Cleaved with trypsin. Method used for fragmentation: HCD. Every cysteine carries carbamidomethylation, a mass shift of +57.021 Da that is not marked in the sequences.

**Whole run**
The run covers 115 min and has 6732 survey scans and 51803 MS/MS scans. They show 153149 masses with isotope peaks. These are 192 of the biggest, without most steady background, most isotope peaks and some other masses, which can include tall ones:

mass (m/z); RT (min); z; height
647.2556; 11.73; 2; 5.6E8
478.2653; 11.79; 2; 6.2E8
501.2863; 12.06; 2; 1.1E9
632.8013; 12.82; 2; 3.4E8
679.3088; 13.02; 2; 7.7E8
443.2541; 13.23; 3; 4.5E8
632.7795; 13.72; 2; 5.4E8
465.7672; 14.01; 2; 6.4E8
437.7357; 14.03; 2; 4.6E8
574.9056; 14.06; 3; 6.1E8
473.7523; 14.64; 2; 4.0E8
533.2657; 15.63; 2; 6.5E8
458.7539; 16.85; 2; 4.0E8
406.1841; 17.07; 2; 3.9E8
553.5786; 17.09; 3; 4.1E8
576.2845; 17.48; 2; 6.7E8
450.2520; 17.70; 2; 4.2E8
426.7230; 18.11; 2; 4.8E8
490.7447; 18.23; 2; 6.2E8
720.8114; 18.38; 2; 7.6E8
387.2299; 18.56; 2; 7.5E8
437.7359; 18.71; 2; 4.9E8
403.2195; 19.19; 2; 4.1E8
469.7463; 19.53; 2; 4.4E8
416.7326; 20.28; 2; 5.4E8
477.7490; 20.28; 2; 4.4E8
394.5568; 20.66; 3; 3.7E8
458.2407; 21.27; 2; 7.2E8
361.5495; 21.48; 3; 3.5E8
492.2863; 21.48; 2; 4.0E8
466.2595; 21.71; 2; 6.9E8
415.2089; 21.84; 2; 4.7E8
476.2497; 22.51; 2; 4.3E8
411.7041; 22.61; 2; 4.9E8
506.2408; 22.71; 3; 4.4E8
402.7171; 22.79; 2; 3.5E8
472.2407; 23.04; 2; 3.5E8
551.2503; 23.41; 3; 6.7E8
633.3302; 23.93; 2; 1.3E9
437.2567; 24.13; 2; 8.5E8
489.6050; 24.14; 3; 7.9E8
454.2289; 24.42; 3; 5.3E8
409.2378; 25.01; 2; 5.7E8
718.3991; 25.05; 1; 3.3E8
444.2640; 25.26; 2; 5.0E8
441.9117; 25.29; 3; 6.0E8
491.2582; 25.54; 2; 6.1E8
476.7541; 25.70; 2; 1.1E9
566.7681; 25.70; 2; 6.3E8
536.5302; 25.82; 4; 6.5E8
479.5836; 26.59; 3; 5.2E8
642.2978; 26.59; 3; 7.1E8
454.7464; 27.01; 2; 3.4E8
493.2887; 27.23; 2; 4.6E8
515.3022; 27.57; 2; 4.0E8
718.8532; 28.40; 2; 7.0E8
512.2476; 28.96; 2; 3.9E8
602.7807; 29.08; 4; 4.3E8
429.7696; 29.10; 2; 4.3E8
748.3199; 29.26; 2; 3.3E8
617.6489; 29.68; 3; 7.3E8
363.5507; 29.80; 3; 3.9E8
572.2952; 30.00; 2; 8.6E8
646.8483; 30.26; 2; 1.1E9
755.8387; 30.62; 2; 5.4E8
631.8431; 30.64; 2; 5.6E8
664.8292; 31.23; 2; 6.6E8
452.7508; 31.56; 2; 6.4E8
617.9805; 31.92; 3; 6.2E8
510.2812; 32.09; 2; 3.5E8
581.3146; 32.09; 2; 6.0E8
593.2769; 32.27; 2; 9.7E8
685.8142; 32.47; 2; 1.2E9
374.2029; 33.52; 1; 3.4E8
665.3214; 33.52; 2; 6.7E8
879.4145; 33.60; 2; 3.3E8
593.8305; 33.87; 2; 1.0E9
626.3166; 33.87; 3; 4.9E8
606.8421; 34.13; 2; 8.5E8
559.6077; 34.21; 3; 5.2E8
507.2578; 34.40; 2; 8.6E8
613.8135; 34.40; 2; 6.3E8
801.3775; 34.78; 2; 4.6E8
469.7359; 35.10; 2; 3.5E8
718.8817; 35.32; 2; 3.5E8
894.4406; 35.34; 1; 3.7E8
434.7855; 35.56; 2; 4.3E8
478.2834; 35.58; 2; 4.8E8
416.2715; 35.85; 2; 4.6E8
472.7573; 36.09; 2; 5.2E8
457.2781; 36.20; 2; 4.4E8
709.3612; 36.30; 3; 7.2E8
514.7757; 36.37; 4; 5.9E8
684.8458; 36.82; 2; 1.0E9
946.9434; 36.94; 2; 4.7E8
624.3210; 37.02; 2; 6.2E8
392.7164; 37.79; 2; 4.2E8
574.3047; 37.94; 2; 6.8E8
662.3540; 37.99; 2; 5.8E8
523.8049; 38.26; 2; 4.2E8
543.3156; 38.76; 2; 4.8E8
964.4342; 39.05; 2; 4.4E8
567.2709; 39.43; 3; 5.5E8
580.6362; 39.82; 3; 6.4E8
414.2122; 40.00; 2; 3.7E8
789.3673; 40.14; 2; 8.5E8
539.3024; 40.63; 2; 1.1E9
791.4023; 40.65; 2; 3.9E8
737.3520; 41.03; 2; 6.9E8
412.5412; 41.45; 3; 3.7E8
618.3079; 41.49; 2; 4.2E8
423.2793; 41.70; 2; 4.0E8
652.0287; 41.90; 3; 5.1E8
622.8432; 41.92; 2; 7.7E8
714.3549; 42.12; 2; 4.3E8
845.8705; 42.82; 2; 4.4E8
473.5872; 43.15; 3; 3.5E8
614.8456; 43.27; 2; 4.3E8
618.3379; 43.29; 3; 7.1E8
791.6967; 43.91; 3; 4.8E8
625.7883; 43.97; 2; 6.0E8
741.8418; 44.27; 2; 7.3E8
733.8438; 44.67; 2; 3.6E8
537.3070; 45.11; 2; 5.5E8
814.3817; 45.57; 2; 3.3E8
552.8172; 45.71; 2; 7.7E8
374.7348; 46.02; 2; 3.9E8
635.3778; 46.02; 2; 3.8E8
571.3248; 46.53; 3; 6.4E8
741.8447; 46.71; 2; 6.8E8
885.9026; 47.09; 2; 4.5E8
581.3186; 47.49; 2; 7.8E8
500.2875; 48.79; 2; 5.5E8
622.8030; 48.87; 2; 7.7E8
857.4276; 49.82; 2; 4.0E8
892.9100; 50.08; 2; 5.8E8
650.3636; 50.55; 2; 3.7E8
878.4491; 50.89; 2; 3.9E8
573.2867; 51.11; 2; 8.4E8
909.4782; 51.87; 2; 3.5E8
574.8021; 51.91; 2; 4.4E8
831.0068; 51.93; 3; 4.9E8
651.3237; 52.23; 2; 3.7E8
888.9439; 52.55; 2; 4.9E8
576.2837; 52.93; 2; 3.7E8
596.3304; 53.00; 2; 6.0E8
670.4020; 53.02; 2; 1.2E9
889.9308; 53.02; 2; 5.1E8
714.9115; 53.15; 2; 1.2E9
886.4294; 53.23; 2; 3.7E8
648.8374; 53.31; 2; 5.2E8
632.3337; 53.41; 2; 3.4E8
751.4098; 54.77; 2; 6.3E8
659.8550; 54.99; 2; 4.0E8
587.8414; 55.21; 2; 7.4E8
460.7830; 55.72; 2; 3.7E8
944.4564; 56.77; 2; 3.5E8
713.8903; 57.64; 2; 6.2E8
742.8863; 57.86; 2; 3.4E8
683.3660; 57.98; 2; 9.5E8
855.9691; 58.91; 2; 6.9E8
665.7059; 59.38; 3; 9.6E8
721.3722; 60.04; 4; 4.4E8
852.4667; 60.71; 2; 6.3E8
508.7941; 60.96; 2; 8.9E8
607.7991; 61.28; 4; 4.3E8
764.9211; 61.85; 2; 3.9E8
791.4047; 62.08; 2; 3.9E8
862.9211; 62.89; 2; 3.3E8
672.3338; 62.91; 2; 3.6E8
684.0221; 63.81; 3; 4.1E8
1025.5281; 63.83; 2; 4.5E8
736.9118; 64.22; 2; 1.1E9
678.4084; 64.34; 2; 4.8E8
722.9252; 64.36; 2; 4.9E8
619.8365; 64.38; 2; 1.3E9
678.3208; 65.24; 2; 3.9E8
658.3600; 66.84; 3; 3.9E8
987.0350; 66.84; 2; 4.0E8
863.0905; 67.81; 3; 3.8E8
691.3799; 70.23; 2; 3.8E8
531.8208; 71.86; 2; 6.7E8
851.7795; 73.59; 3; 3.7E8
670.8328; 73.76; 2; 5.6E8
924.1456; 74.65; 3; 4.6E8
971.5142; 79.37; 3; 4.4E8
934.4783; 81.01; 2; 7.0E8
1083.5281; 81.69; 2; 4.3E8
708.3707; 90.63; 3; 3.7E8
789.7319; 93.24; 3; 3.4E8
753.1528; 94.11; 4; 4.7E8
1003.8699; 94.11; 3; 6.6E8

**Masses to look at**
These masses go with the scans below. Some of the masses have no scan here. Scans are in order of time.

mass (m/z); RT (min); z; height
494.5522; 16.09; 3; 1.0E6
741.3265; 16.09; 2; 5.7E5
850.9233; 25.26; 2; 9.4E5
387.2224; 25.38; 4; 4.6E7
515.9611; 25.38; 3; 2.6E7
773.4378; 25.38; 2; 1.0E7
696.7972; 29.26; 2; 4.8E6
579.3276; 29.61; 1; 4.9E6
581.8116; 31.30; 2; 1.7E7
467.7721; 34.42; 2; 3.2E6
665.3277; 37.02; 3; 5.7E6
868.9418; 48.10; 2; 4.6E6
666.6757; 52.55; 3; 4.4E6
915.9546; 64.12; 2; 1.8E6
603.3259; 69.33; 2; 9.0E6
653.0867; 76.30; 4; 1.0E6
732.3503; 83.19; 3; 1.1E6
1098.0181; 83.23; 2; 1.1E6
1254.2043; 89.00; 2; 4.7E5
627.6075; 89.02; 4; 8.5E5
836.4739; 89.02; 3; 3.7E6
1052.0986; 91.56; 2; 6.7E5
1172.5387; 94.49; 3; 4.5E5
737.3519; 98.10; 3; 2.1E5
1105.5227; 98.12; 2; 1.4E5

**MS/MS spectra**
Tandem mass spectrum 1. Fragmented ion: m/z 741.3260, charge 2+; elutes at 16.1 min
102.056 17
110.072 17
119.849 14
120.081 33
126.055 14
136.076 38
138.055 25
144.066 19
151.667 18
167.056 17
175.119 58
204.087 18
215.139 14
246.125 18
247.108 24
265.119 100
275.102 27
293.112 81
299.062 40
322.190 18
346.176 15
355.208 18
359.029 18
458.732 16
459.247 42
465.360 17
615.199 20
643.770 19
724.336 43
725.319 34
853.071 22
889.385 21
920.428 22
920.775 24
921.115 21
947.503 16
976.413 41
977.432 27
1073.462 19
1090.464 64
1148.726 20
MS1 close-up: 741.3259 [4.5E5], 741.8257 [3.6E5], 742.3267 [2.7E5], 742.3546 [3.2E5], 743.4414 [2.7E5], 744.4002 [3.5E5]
Annotated peaks: 175.12 = y1+ +R, 322.19 = y2+ +F, 459.25 = y3+ +H, 889.39 = y7+, 976.41 = y8+ +S, 1090.46 = y9+ +N, 293.11 = b2+ +EY, 275.10 = b2-H2O+, 102.06 = a1+, 265.12 = a2+, 110.07 = immonium H, 120.08 = immonium F, 136.08 = immonium Y
Call: EYVNSNSNDHFR
Estimated confidence: 99%

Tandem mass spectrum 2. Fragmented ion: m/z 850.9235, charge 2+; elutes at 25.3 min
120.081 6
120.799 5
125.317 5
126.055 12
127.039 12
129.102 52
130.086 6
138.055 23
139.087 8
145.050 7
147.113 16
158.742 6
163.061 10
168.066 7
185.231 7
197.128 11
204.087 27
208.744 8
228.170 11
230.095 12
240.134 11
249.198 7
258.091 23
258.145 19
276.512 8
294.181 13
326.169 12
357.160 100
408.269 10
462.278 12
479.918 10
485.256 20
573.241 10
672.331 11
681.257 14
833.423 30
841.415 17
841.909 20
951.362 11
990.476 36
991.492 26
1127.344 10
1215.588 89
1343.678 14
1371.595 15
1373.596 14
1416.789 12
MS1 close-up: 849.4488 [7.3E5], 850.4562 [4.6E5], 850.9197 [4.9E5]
Annotated peaks: 147.11 = y1+ +K, 990.48 = y8+, 1215.59 = y10+ +PQ, 1343.68 = y11+ +K, 258.09 = b2+ +CP, 357.16 = b3+ +V, 485.26 = b4+ +K, 129.10 = y1-H2O+, 130.09 = y1-NH3+, 258.15 = y2-H2O+, 230.10 = a2+, 841.42 = precursor-H2O++, 841.91 = precursor-NH3++, 197.13 = int(PV), 228.17 = int(VK)
Call: CPVKPQPLVNCMEK with an M+1 precursor
Estimated confidence: 90%

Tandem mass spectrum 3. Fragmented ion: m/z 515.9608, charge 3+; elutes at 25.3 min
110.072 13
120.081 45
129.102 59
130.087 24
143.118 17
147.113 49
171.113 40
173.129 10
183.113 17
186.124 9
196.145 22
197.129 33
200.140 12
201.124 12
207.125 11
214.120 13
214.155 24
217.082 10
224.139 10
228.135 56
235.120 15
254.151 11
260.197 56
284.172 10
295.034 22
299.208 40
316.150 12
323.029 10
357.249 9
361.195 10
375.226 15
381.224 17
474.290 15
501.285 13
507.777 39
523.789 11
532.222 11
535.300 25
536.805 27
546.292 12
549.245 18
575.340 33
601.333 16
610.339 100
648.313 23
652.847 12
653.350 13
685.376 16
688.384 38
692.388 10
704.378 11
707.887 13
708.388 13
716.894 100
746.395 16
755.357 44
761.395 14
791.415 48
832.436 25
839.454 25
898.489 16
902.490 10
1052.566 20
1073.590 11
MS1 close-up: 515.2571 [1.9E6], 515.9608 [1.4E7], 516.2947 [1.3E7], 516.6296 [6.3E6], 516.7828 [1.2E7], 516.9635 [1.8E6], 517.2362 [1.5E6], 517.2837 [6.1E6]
Annotated peaks: 147.11 = y1+ +K, 284.17 = y2+ +H, 381.22 = y3+ +P, 535.30 = y5+ +PG, 746.40 = y7+ +PN, 902.49 = y8+ +R, 501.29 = y9++ +V, 536.81 = y10++ +A, 610.34 = y11++ +F, 688.38 = y13++ +GV, 716.89 = y14++ +G, 171.11 = b2+ +LG, 228.14 = b3+ +G, 129.10 = y1-H2O+, 130.09 = y1-NH3+, 708.39 = y14-NH3++, 143.12 = a2+, 200.14 = a3+, 207.13 = int(PH-CO), 214.12 = int(GGV), 235.12 = int(PH), 110.07 = immonium H, 120.08 = immonium F
Call: LGGVFAVRPNPGPHK
Estimated confidence: 99%
Probably co-isolated: VTALVVCDR [z=2] - 201.12 = b2+, 549.25 = y4+, 648.31 = y5+, 761.40 = y6+, 832.44 = y7+

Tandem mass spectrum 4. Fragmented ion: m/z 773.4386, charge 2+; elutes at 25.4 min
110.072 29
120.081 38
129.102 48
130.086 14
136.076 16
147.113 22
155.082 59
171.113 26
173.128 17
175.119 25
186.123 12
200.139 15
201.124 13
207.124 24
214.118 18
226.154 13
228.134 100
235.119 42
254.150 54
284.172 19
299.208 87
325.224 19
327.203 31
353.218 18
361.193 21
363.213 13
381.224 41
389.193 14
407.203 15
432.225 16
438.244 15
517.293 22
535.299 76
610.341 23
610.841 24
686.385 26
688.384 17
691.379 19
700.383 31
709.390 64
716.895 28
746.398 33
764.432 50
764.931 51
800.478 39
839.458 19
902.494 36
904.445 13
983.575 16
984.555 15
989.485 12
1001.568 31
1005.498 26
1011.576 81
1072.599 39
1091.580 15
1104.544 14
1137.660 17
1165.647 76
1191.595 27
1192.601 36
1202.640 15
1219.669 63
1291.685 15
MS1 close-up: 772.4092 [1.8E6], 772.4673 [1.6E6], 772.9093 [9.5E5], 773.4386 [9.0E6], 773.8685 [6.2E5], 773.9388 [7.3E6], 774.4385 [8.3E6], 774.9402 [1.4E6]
Same neutral mass as scan 3, in a different charge state and at about the same time. The peaks in common include that scan's y2+, y3+, y5+, y7+, y8+, y11++, y13++ and y14++.
Annotated peaks: 147.11 = y1+ +K, 284.17 = y2+ +H, 381.22 = y3+ +P, 438.24 = y4+ +G, 535.30 = y5+ +P, 746.40 = y7+ +PN, 902.49 = y8+ +R, 1001.57 = y9+ +V, 1072.60 = y10+ +A, 1219.67 = y11+ +F, 610.34 = y11++, 688.38 = y13++ +GV, 716.90 = y14++ +G, 171.11 = b2+ +LG, 228.13 = b3+ +G, 327.20 = b4+ +V, 800.48 = b8+, 1011.58 = b10+ +PN, 1165.65 = b12+ +PG, 700.38 = b14++ +PH, 129.10 = y1-H2O+, 130.09 = y1-NH3+, 363.21 = y3-H2O+, 1202.64 = y11-NH3+, 691.38 = b14-H2O++, 200.14 = a3+, 299.21 = a4+, 983.58 = a10+, 1137.66 = a12+, 764.43 = precursor-H2O++, 155.08 = int(PG), 207.12 = int(PH-CO), 214.12 = int(GGV), 235.12 = int(PH), 389.19 = int(PGPH), 110.07 = immonium H, 120.08 = immonium F, 610.84 = y11++ M+1, 764.93 = precursor-H2O++ M+1
Call: LGGVFAVRPNPGPHK
Estimated confidence: 99%

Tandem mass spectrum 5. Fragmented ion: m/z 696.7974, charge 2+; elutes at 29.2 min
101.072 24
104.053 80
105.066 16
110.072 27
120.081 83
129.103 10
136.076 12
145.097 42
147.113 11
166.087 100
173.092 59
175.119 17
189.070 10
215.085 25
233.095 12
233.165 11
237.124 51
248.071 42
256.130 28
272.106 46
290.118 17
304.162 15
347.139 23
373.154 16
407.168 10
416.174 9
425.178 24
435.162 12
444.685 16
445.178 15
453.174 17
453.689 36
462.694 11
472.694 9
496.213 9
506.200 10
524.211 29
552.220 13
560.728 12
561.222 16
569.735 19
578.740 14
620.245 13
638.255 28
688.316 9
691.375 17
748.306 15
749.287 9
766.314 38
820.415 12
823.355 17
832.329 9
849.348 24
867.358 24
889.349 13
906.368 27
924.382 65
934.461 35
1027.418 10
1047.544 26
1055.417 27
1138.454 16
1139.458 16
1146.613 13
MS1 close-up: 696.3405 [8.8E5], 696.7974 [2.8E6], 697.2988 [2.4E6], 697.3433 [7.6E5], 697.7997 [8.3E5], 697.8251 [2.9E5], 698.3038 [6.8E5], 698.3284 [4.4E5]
Annotated peaks: 166.09 = y1+ +F, 237.12 = y2+ +A, 453.17 = b4+, 524.21 = b5+ +A, 638.26 = b6+ +N, 766.31 = b7+ +Q, 867.36 = b8+ +T, 924.38 = b9+ +G, 462.69 = b9++, 1055.42 = b10+ +M, 578.74 = b11++ +T, 435.16 = b4-H2O+, 506.20 = b5-H2O+, 620.25 = b6-H2O+, 748.31 = b7-H2O+, 749.29 = b7-NH3+, 849.35 = b8-H2O+, 425.18 = b8-H2O++, 906.37 = b9-H2O+, 453.69 = b9-H2O++, 1138.45 = b11-H2O+, 569.74 = b11-H2O++, 173.09 = a2+, 496.21 = a5+, 189.07 = int(GM), 215.09 = int(MT-H2O), 233.10 = int(MT), 272.11 = int(TGM-H2O), 290.12 = int(TGM), 101.07 = immonium Q, 104.05 = immonium M, 110.07 = immonium H, 120.08 = immonium F, 1139.46 = b11-H2O+ M+1
Call: EADHANQTGMTAF
Estimated confidence: 99%

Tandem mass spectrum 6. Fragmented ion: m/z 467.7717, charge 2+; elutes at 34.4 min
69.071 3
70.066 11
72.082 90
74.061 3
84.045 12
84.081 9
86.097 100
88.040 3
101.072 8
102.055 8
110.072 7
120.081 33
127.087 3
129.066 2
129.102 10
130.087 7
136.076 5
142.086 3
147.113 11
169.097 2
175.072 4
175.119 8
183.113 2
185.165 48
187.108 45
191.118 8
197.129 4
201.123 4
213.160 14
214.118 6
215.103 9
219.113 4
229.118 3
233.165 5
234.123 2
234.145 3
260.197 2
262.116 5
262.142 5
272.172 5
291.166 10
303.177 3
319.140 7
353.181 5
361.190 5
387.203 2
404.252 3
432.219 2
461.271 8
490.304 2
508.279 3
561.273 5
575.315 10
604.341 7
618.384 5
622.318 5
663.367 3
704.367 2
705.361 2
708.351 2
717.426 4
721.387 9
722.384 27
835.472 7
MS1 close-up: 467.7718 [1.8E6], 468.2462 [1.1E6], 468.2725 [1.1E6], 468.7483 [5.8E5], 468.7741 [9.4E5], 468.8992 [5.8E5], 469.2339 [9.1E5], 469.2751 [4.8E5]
Annotated peaks: 147.11 = y1+ +K, 234.15 = y2+ +S, 291.17 = y3+ +G, 404.25 = y4+ +I, 461.27 = y5+ +G, 575.32 = y6+ +N, 722.38 = y7+ +F, 835.47 = y8+ +L, 213.16 = b2+ +VL, 129.10 = y1-H2O+, 130.09 = y1-NH3+, 704.37 = y7-H2O+, 705.36 = y7-NH3+, 353.18 = y7-NH3++, 185.17 = a2+, 319.14 = int(FNG), 72.08 = immonium V, 84.08 = immonium K-NH3, 86.10 = immonium L/I, 120.08 = immonium F
Call: VLFNGIGSK
Estimated confidence: 99%

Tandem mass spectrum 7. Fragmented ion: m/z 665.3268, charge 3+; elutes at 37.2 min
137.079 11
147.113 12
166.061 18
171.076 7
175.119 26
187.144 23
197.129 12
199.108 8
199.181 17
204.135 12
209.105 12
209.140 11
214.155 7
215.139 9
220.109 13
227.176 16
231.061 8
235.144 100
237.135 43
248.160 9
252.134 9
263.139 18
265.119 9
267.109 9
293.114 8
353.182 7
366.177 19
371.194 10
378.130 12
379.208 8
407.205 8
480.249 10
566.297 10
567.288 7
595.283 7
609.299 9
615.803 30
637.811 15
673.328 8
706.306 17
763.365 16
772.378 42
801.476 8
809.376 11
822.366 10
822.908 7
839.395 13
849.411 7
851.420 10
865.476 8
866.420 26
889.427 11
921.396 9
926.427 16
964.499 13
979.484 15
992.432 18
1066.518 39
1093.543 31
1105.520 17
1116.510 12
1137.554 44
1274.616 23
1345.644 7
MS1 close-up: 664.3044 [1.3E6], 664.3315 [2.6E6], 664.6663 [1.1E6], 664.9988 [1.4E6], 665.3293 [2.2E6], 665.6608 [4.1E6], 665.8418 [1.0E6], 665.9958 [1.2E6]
Annotated peaks: 175.12 = y1+ +R, 566.30 = y4+ +LYD, 809.38 = y6+ +NE, 979.48 = y8+ +GL, 1066.52 = y9+ +S, 1137.55 = y10+ +A, 1274.62 = y11+ +H, 637.81 = y11++, 1345.64 = y12+ +A, 673.33 = y12++, 772.38 = y14++ +PT, 822.91 = y15++ +T, 866.42 = y16++ +S, 263.14 = b2+ +YV, 235.14 = a2+, 199.11 = int(TP), 209.11 = int(AH), 371.19 = int(TPTA), 407.21 = int(PTAH)
Call: YVSTPTAHASGLNELYDR
Estimated confidence: 99%

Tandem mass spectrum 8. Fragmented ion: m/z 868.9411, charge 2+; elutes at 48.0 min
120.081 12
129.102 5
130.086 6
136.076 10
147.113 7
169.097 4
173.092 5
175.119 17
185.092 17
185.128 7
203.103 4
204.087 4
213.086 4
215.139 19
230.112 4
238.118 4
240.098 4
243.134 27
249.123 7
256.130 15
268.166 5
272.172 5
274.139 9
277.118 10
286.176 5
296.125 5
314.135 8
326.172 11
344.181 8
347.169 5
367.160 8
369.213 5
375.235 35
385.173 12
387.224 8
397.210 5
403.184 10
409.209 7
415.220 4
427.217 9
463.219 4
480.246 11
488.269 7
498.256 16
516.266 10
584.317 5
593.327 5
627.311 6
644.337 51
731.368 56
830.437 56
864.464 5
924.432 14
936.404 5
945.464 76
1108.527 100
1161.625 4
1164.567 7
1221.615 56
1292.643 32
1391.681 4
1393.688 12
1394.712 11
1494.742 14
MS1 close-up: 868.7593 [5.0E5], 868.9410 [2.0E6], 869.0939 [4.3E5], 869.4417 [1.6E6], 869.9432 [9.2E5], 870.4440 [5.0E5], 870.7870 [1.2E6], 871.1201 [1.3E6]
Annotated peaks: 175.12 = y1+ +R, 375.24 = y3+ +SI, 644.34 = y6+ +PGD, 731.37 = y7+ +S, 830.44 = y8+ +V, 945.46 = y9+ +D, 1108.53 = y10+ +Y, 1221.62 = y11+ +L, 1292.64 = y12+ +A, 1393.69 = y13+ +T, 1494.74 = y14+ +T, 243.13 = b2+ +LE, 344.18 = b3+ +T, 516.27 = b5+ +TA, 627.31 = y6-NH3+, 326.17 = b3-H2O+, 427.22 = b4-H2O+, 498.26 = b5-H2O+, 215.14 = a2+, 488.27 = a5+, 173.09 = int(TA), 185.09 = int(SP), 185.13 = int(AL), 203.10 = int(TT), 256.13 = int(TTA-H2O), 268.17 = int(TAL-H2O), 274.14 = int(TTA), 286.18 = int(TAL), 387.22 = int(TTAL), 403.18 = int(ETTA), 463.22 = int(ALYD), 136.08 = immonium Y
Call: LETTALYDVSPGDSIR
Estimated confidence: 99%

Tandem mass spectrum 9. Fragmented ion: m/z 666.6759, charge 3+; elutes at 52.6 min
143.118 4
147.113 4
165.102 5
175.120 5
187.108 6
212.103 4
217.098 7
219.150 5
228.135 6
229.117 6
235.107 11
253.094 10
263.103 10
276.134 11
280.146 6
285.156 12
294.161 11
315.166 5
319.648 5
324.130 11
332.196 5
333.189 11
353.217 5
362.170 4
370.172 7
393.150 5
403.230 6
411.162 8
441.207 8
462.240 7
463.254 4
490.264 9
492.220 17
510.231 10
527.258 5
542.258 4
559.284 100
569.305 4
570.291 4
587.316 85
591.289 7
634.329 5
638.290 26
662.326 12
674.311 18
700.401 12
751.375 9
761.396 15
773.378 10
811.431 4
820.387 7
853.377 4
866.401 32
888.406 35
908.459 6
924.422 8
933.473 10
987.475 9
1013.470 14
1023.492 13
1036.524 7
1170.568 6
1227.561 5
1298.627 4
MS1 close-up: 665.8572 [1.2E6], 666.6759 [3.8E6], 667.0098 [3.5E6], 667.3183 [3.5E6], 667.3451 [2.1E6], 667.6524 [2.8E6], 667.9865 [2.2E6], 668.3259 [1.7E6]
Annotated peaks: 147.11 = y1+ +K, 332.20 = y3+ +NA, 403.23 = y4+ +A, 490.26 = y5+ +S, 587.32 = y6+ +P, 294.16 = y6++, 700.40 = y7+ +I, 263.10 = b2+ +FD, 853.38 = b7+, 924.42 = b8+ +A, 1023.49 = b9+ +V, 1170.57 = b10+ +F, 1298.63 = b11+ +Q, 315.17 = y3-NH3+, 569.31 = y6-H2O+, 570.29 = y6-NH3+, 285.16 = y6-H2O++, 811.43 = y8-NH3+, 235.11 = a2+, 370.17 = int(PSAN), 441.21 = int(PSANA), 591.29 = int(PNLHE), 662.33 = int(PNLHEA)
Call: FDPNLHEAVFQIPSANAK
Estimated confidence: 99%

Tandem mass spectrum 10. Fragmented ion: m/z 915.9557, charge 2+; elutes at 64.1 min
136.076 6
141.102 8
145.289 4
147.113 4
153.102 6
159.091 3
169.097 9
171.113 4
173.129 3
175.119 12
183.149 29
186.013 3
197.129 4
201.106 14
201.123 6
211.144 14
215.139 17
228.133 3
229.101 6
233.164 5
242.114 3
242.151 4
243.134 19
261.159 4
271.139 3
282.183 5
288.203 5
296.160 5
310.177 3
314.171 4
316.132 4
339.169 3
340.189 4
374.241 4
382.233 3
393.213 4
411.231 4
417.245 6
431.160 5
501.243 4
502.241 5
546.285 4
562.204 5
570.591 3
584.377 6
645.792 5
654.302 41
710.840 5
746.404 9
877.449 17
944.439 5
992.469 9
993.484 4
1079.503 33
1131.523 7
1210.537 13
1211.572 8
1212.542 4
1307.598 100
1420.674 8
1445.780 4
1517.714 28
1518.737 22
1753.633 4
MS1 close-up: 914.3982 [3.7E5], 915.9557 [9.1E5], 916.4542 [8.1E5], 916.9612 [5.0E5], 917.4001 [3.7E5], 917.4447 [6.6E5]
Annotated peaks: 175.12 = y1+ +R, 288.20 = y2+ +L, 417.25 = y3+ +E, 546.29 = y4+ +E, 746.40 = y6+ +TV, 877.45 = y7+ +M, 992.47 = y8+ +D, 1079.50 = y9+ +S, 1210.54 = y10+ +M, 1307.60 = y11+ +P, 654.30 = y11++, 1420.67 = y12+ +L, 710.84 = y12++, 243.13 = b2+ +EL, 314.17 = b3+ +A, 645.79 = y11-NH3++, 296.16 = b3-H2O+, 393.21 = b4-H2O+, 215.14 = a2+, 141.10 = int(AP-CO), 169.10 = int(AP), 173.13 = int(TV-CO), 183.15 = int(PL-CO), 201.11 = int(PM-CO), 201.12 = int(TV), 211.14 = int(PL), 229.10 = int(PM), 282.18 = int(LAP), 316.13 = int(PMS), 431.16 = int(PMSD)
Call: ELAPLPMSDMTVEELR
Estimated confidence: 99%

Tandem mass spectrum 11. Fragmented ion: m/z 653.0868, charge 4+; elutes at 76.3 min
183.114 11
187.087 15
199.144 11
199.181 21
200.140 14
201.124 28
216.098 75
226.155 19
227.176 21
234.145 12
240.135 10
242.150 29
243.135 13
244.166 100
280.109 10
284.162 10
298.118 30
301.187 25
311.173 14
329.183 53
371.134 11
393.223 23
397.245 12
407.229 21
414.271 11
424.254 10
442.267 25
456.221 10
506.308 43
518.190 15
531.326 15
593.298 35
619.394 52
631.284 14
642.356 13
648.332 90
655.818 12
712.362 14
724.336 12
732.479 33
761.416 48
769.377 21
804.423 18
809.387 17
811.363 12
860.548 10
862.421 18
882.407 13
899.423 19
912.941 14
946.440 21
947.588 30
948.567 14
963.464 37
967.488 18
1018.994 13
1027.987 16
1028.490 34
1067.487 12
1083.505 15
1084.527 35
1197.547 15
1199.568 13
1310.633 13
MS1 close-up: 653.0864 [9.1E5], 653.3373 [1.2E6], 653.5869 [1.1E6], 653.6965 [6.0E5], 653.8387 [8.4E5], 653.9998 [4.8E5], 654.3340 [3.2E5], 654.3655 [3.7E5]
Annotated peaks: 244.17 = y2+ +PK, 407.23 = y3+ +Y, 593.30 = y4+ +W, 809.39 = y6+ +SE, 946.44 = y7+ +H, 1083.51 = y8+ +H, 1197.55 = y9+ +N, 1310.63 = y10+ +L, 655.82 = y10++, 712.36 = y11++ +I, 769.38 = y12++ +N, 862.42 = y13++ +W, 912.94 = y14++ +T, 963.46 = y15++ +T, 1027.99 = y16++ +E, 1084.53 = y17++ +L, 201.12 = b2+ +IS, 329.18 = b4+ +GA, 442.27 = b5+ +L, 226.16 = y2-H2O+, 1018.99 = y16-H2O++, 183.11 = b2-H2O+, 240.14 = b3-H2O+, 311.17 = b4-H2O+, 424.25 = b5-H2O+, 301.19 = a4+, 414.27 = a5+, 216.10 = int(SGA), 242.15 = int(GAL), 1028.49 = y16++ M+1
Call: ISGALLETTWNILNHHSEWYPK
Estimated confidence: 99%
Probably co-isolated: VVSQENNGAISQLILAFR [z=3] - 199.14 = b2+, 393.22 = y3+, 506.31 = y4+, 619.39 = y5+, 732.48 = y6+, 899.42 = b9+

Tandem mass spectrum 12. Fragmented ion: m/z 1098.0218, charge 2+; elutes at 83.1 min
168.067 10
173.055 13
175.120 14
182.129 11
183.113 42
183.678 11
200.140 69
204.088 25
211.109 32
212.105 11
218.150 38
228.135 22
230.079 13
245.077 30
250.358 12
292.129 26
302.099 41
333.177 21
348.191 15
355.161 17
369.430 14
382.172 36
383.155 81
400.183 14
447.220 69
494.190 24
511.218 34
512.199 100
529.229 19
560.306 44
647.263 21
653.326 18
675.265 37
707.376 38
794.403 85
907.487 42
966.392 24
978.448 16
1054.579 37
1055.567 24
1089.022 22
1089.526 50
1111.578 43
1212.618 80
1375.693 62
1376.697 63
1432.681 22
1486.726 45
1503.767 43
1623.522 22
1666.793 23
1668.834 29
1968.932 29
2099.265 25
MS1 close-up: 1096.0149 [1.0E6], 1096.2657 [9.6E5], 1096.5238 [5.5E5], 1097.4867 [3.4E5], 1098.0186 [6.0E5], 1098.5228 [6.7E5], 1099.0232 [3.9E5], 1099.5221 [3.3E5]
Annotated peaks: 218.15 = y2+ +AK, 333.18 = y3+ +D, 447.22 = y4+ +N, 560.31 = y5+ +L, 707.38 = y6+ +F, 794.40 = y7+ +S, 907.49 = y8+ +L, 1111.58 = y10+ +GF, 1212.62 = y11+ +T, 1375.69 = y12+ +Y, 1503.77 = y13+ +Q, 1666.79 = y14+ +Y, 228.14 = b2+ +QV, 400.18 = b4+ +GD, 529.23 = b5+ +E, 1486.73 = y13-NH3+, 211.11 = b2-NH3+, 382.17 = b4-H2O+, 383.16 = b4-NH3+, 511.22 = b5-H2O+, 512.20 = b5-NH3+, 675.27 = b6-NH3+, 966.39 = b8-NH3+, 200.14 = a2+, 1089.02 = precursor-H2O++, 173.06 = int(GD), 230.08 = int(ND), 245.08 = int(DE), 292.13 = int(YQ), 302.10 = int(GDE), 348.19 = int(FLS), 1089.53 = precursor-H2O++ M+1, 1376.70 = y12+ M+1
Call: QVGDEYQYTGFLSFLNDAK
Estimated confidence: 99%

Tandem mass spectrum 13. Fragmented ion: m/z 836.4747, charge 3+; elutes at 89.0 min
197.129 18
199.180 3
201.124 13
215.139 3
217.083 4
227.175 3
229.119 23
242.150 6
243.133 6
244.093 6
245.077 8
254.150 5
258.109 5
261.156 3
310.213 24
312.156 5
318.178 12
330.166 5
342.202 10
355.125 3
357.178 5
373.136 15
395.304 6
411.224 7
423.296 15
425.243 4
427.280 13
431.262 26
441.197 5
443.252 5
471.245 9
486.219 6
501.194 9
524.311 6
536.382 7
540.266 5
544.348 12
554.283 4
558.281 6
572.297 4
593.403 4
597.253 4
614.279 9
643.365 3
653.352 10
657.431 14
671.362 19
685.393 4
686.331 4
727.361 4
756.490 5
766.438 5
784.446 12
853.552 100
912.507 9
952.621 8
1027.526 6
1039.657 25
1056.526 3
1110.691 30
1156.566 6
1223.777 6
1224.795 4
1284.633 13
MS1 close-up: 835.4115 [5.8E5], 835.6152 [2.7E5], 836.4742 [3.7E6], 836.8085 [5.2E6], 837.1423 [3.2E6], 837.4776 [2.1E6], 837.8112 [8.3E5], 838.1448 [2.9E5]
Annotated peaks: 261.16 = y2+ +NK, 318.18 = y3+ +G, 431.26 = y4+ +L, 544.35 = y5+ +I, 657.43 = y6+ +L, 853.55 = y8+ +PV, 427.28 = y8++, 952.62 = y9+ +V, 1039.66 = y10+ +S, 1110.69 = y11+ +A, 1223.78 = y12+ +I, 229.12 = b2+ +VE, 342.20 = b3+ +L, 471.25 = b4+ +E, 558.28 = b5+ +S, 671.36 = b6+ +L, 784.45 = b7+ +L, 912.51 = b8+ +Q, 1027.53 = b9+ +D, 1156.57 = b10+ +E, 1284.63 = b11+ +Q, 540.27 = b5-H2O+, 653.35 = b6-H2O+, 766.44 = b7-H2O+, 201.12 = a2+, 443.25 = a4+, 643.37 = a6+, 197.13 = int(VP), 199.18 = int(LL-CO), 215.14 = int(EL-CO), 217.08 = int(ES), 227.18 = int(LL), 242.15 = int(LQ), 243.13 = int(EL), 244.09 = int(QD), 245.08 = int(DE), 258.11 = int(EQ), 310.21 = int(PVL), 312.16 = int(LES-H2O), 330.17 = int(LES), 355.13 = int(QDE-H2O), 357.18 = int(LQD), 373.14 = int(QDE), 423.30 = int(PVLI), 486.22 = int(LQDE), 501.19 = int(QDEQ), 536.38 = int(PVLIL), 593.40 = int(PVLILG)
Call: VELESLLQDEQIASVPVLILGNK
Estimated confidence: 99%

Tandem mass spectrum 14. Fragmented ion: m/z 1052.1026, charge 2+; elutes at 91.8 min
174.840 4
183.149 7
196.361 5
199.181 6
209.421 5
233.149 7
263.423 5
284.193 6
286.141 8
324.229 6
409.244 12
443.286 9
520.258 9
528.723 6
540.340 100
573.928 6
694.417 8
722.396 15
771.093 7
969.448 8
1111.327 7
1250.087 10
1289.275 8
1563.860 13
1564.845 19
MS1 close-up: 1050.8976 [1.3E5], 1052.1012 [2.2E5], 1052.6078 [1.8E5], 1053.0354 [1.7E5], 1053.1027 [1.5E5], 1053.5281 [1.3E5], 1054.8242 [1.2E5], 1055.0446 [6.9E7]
Annotated peaks: 233.15 = y2+ +TL, 443.29 = y4+ +PL, 540.34 = y5+ +P, 722.40 = b6+, 1563.86 = b14+, 286.14 = int(VAD), 409.24 = int(PPLT)
Call: IQFPHVADLLTSIQPPLTL
Estimated confidence: 60%

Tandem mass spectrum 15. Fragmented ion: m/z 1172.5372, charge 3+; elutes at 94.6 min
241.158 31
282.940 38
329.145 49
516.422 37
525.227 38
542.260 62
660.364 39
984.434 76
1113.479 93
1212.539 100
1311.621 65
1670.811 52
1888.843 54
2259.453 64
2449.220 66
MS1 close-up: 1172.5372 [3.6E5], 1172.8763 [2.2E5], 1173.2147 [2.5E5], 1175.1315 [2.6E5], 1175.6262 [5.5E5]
Annotated peaks: 984.43 = y8+, 1113.48 = y9+ +E, 1212.54 = y10+ +V, 1311.62 = y11+ +V, 1888.84 = y16+, 329.15 = b3+ +NDV, 542.26 = b5+ +NV, 525.23 = b5-NH3+
Call: NDVNVSSVVDADGLIEGNYDQVVESFDDMELK
Estimated confidence: 60%

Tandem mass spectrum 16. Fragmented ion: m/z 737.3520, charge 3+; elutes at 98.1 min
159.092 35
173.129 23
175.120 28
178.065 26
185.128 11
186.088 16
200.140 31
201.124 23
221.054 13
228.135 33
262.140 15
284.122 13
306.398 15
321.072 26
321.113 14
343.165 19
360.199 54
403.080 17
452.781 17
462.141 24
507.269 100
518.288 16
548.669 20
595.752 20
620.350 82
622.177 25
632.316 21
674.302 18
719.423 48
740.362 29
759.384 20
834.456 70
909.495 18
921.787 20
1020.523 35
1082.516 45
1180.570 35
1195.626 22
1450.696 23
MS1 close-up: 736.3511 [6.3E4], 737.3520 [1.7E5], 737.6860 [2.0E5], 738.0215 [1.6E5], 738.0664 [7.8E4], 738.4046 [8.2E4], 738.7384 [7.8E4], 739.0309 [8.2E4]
Annotated peaks: 175.12 = y1+ +R, 360.20 = y3+ +GQ, 507.27 = y4+ +F, 620.35 = y5+ +L, 719.42 = y6+ +V, 834.46 = y7+ +D, 1020.52 = y8+ +W, 1180.57 = y9+ +C, 228.14 = b2+ +NL, 343.17 = b3+ +D, 200.14 = a2+, 185.13 = int(AI), 186.09 = int(GQ), 321.07 = int(CC), 622.18 = int(CCWD), 159.09 = immonium W
Call: NLDLETAICCWDVLFGQR
Estimated confidence: 99%

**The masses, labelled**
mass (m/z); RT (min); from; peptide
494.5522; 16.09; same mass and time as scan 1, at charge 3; EYVNSNSNDHFR
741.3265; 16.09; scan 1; EYVNSNSNDHFR
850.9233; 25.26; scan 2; CPVKPQPLVNCMEK with an M+1 precursor
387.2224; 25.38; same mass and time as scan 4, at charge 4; LGGVFAVRPNPGPHK
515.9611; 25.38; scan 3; LGGVFAVRPNPGPHK
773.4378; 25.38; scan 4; LGGVFAVRPNPGPHK
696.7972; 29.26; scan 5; EADHANQTGMTAF
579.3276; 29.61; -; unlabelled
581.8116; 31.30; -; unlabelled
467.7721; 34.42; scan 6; VLFNGIGSK
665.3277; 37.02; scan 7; YVSTPTAHASGLNELYDR
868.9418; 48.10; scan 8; LETTALYDVSPGDSIR
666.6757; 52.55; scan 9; FDPNLHEAVFQIPSANAK
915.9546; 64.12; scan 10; ELAPLPMSDMTVEELR
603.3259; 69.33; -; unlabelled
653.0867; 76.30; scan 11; ISGALLETTWNILNHHSEWYPK
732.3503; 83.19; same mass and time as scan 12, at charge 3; QVGDEYQYTGFLSFLNDAK
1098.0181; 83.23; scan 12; QVGDEYQYTGFLSFLNDAK
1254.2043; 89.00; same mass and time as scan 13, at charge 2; VELESLLQDEQIASVPVLILGNK
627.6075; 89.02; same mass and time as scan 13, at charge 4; VELESLLQDEQIASVPVLILGNK
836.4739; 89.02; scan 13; VELESLLQDEQIASVPVLILGNK
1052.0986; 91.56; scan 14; IQFPHVADLLTSIQPPLTL (uncertain)
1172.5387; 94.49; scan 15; NDVNVSSVVDADGLIEGNYDQVVESFDDMELK (uncertain)
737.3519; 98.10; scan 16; NLDLETAICCWDVLFGQR
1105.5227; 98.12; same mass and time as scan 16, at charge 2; NLDLETAICCWDVLFGQR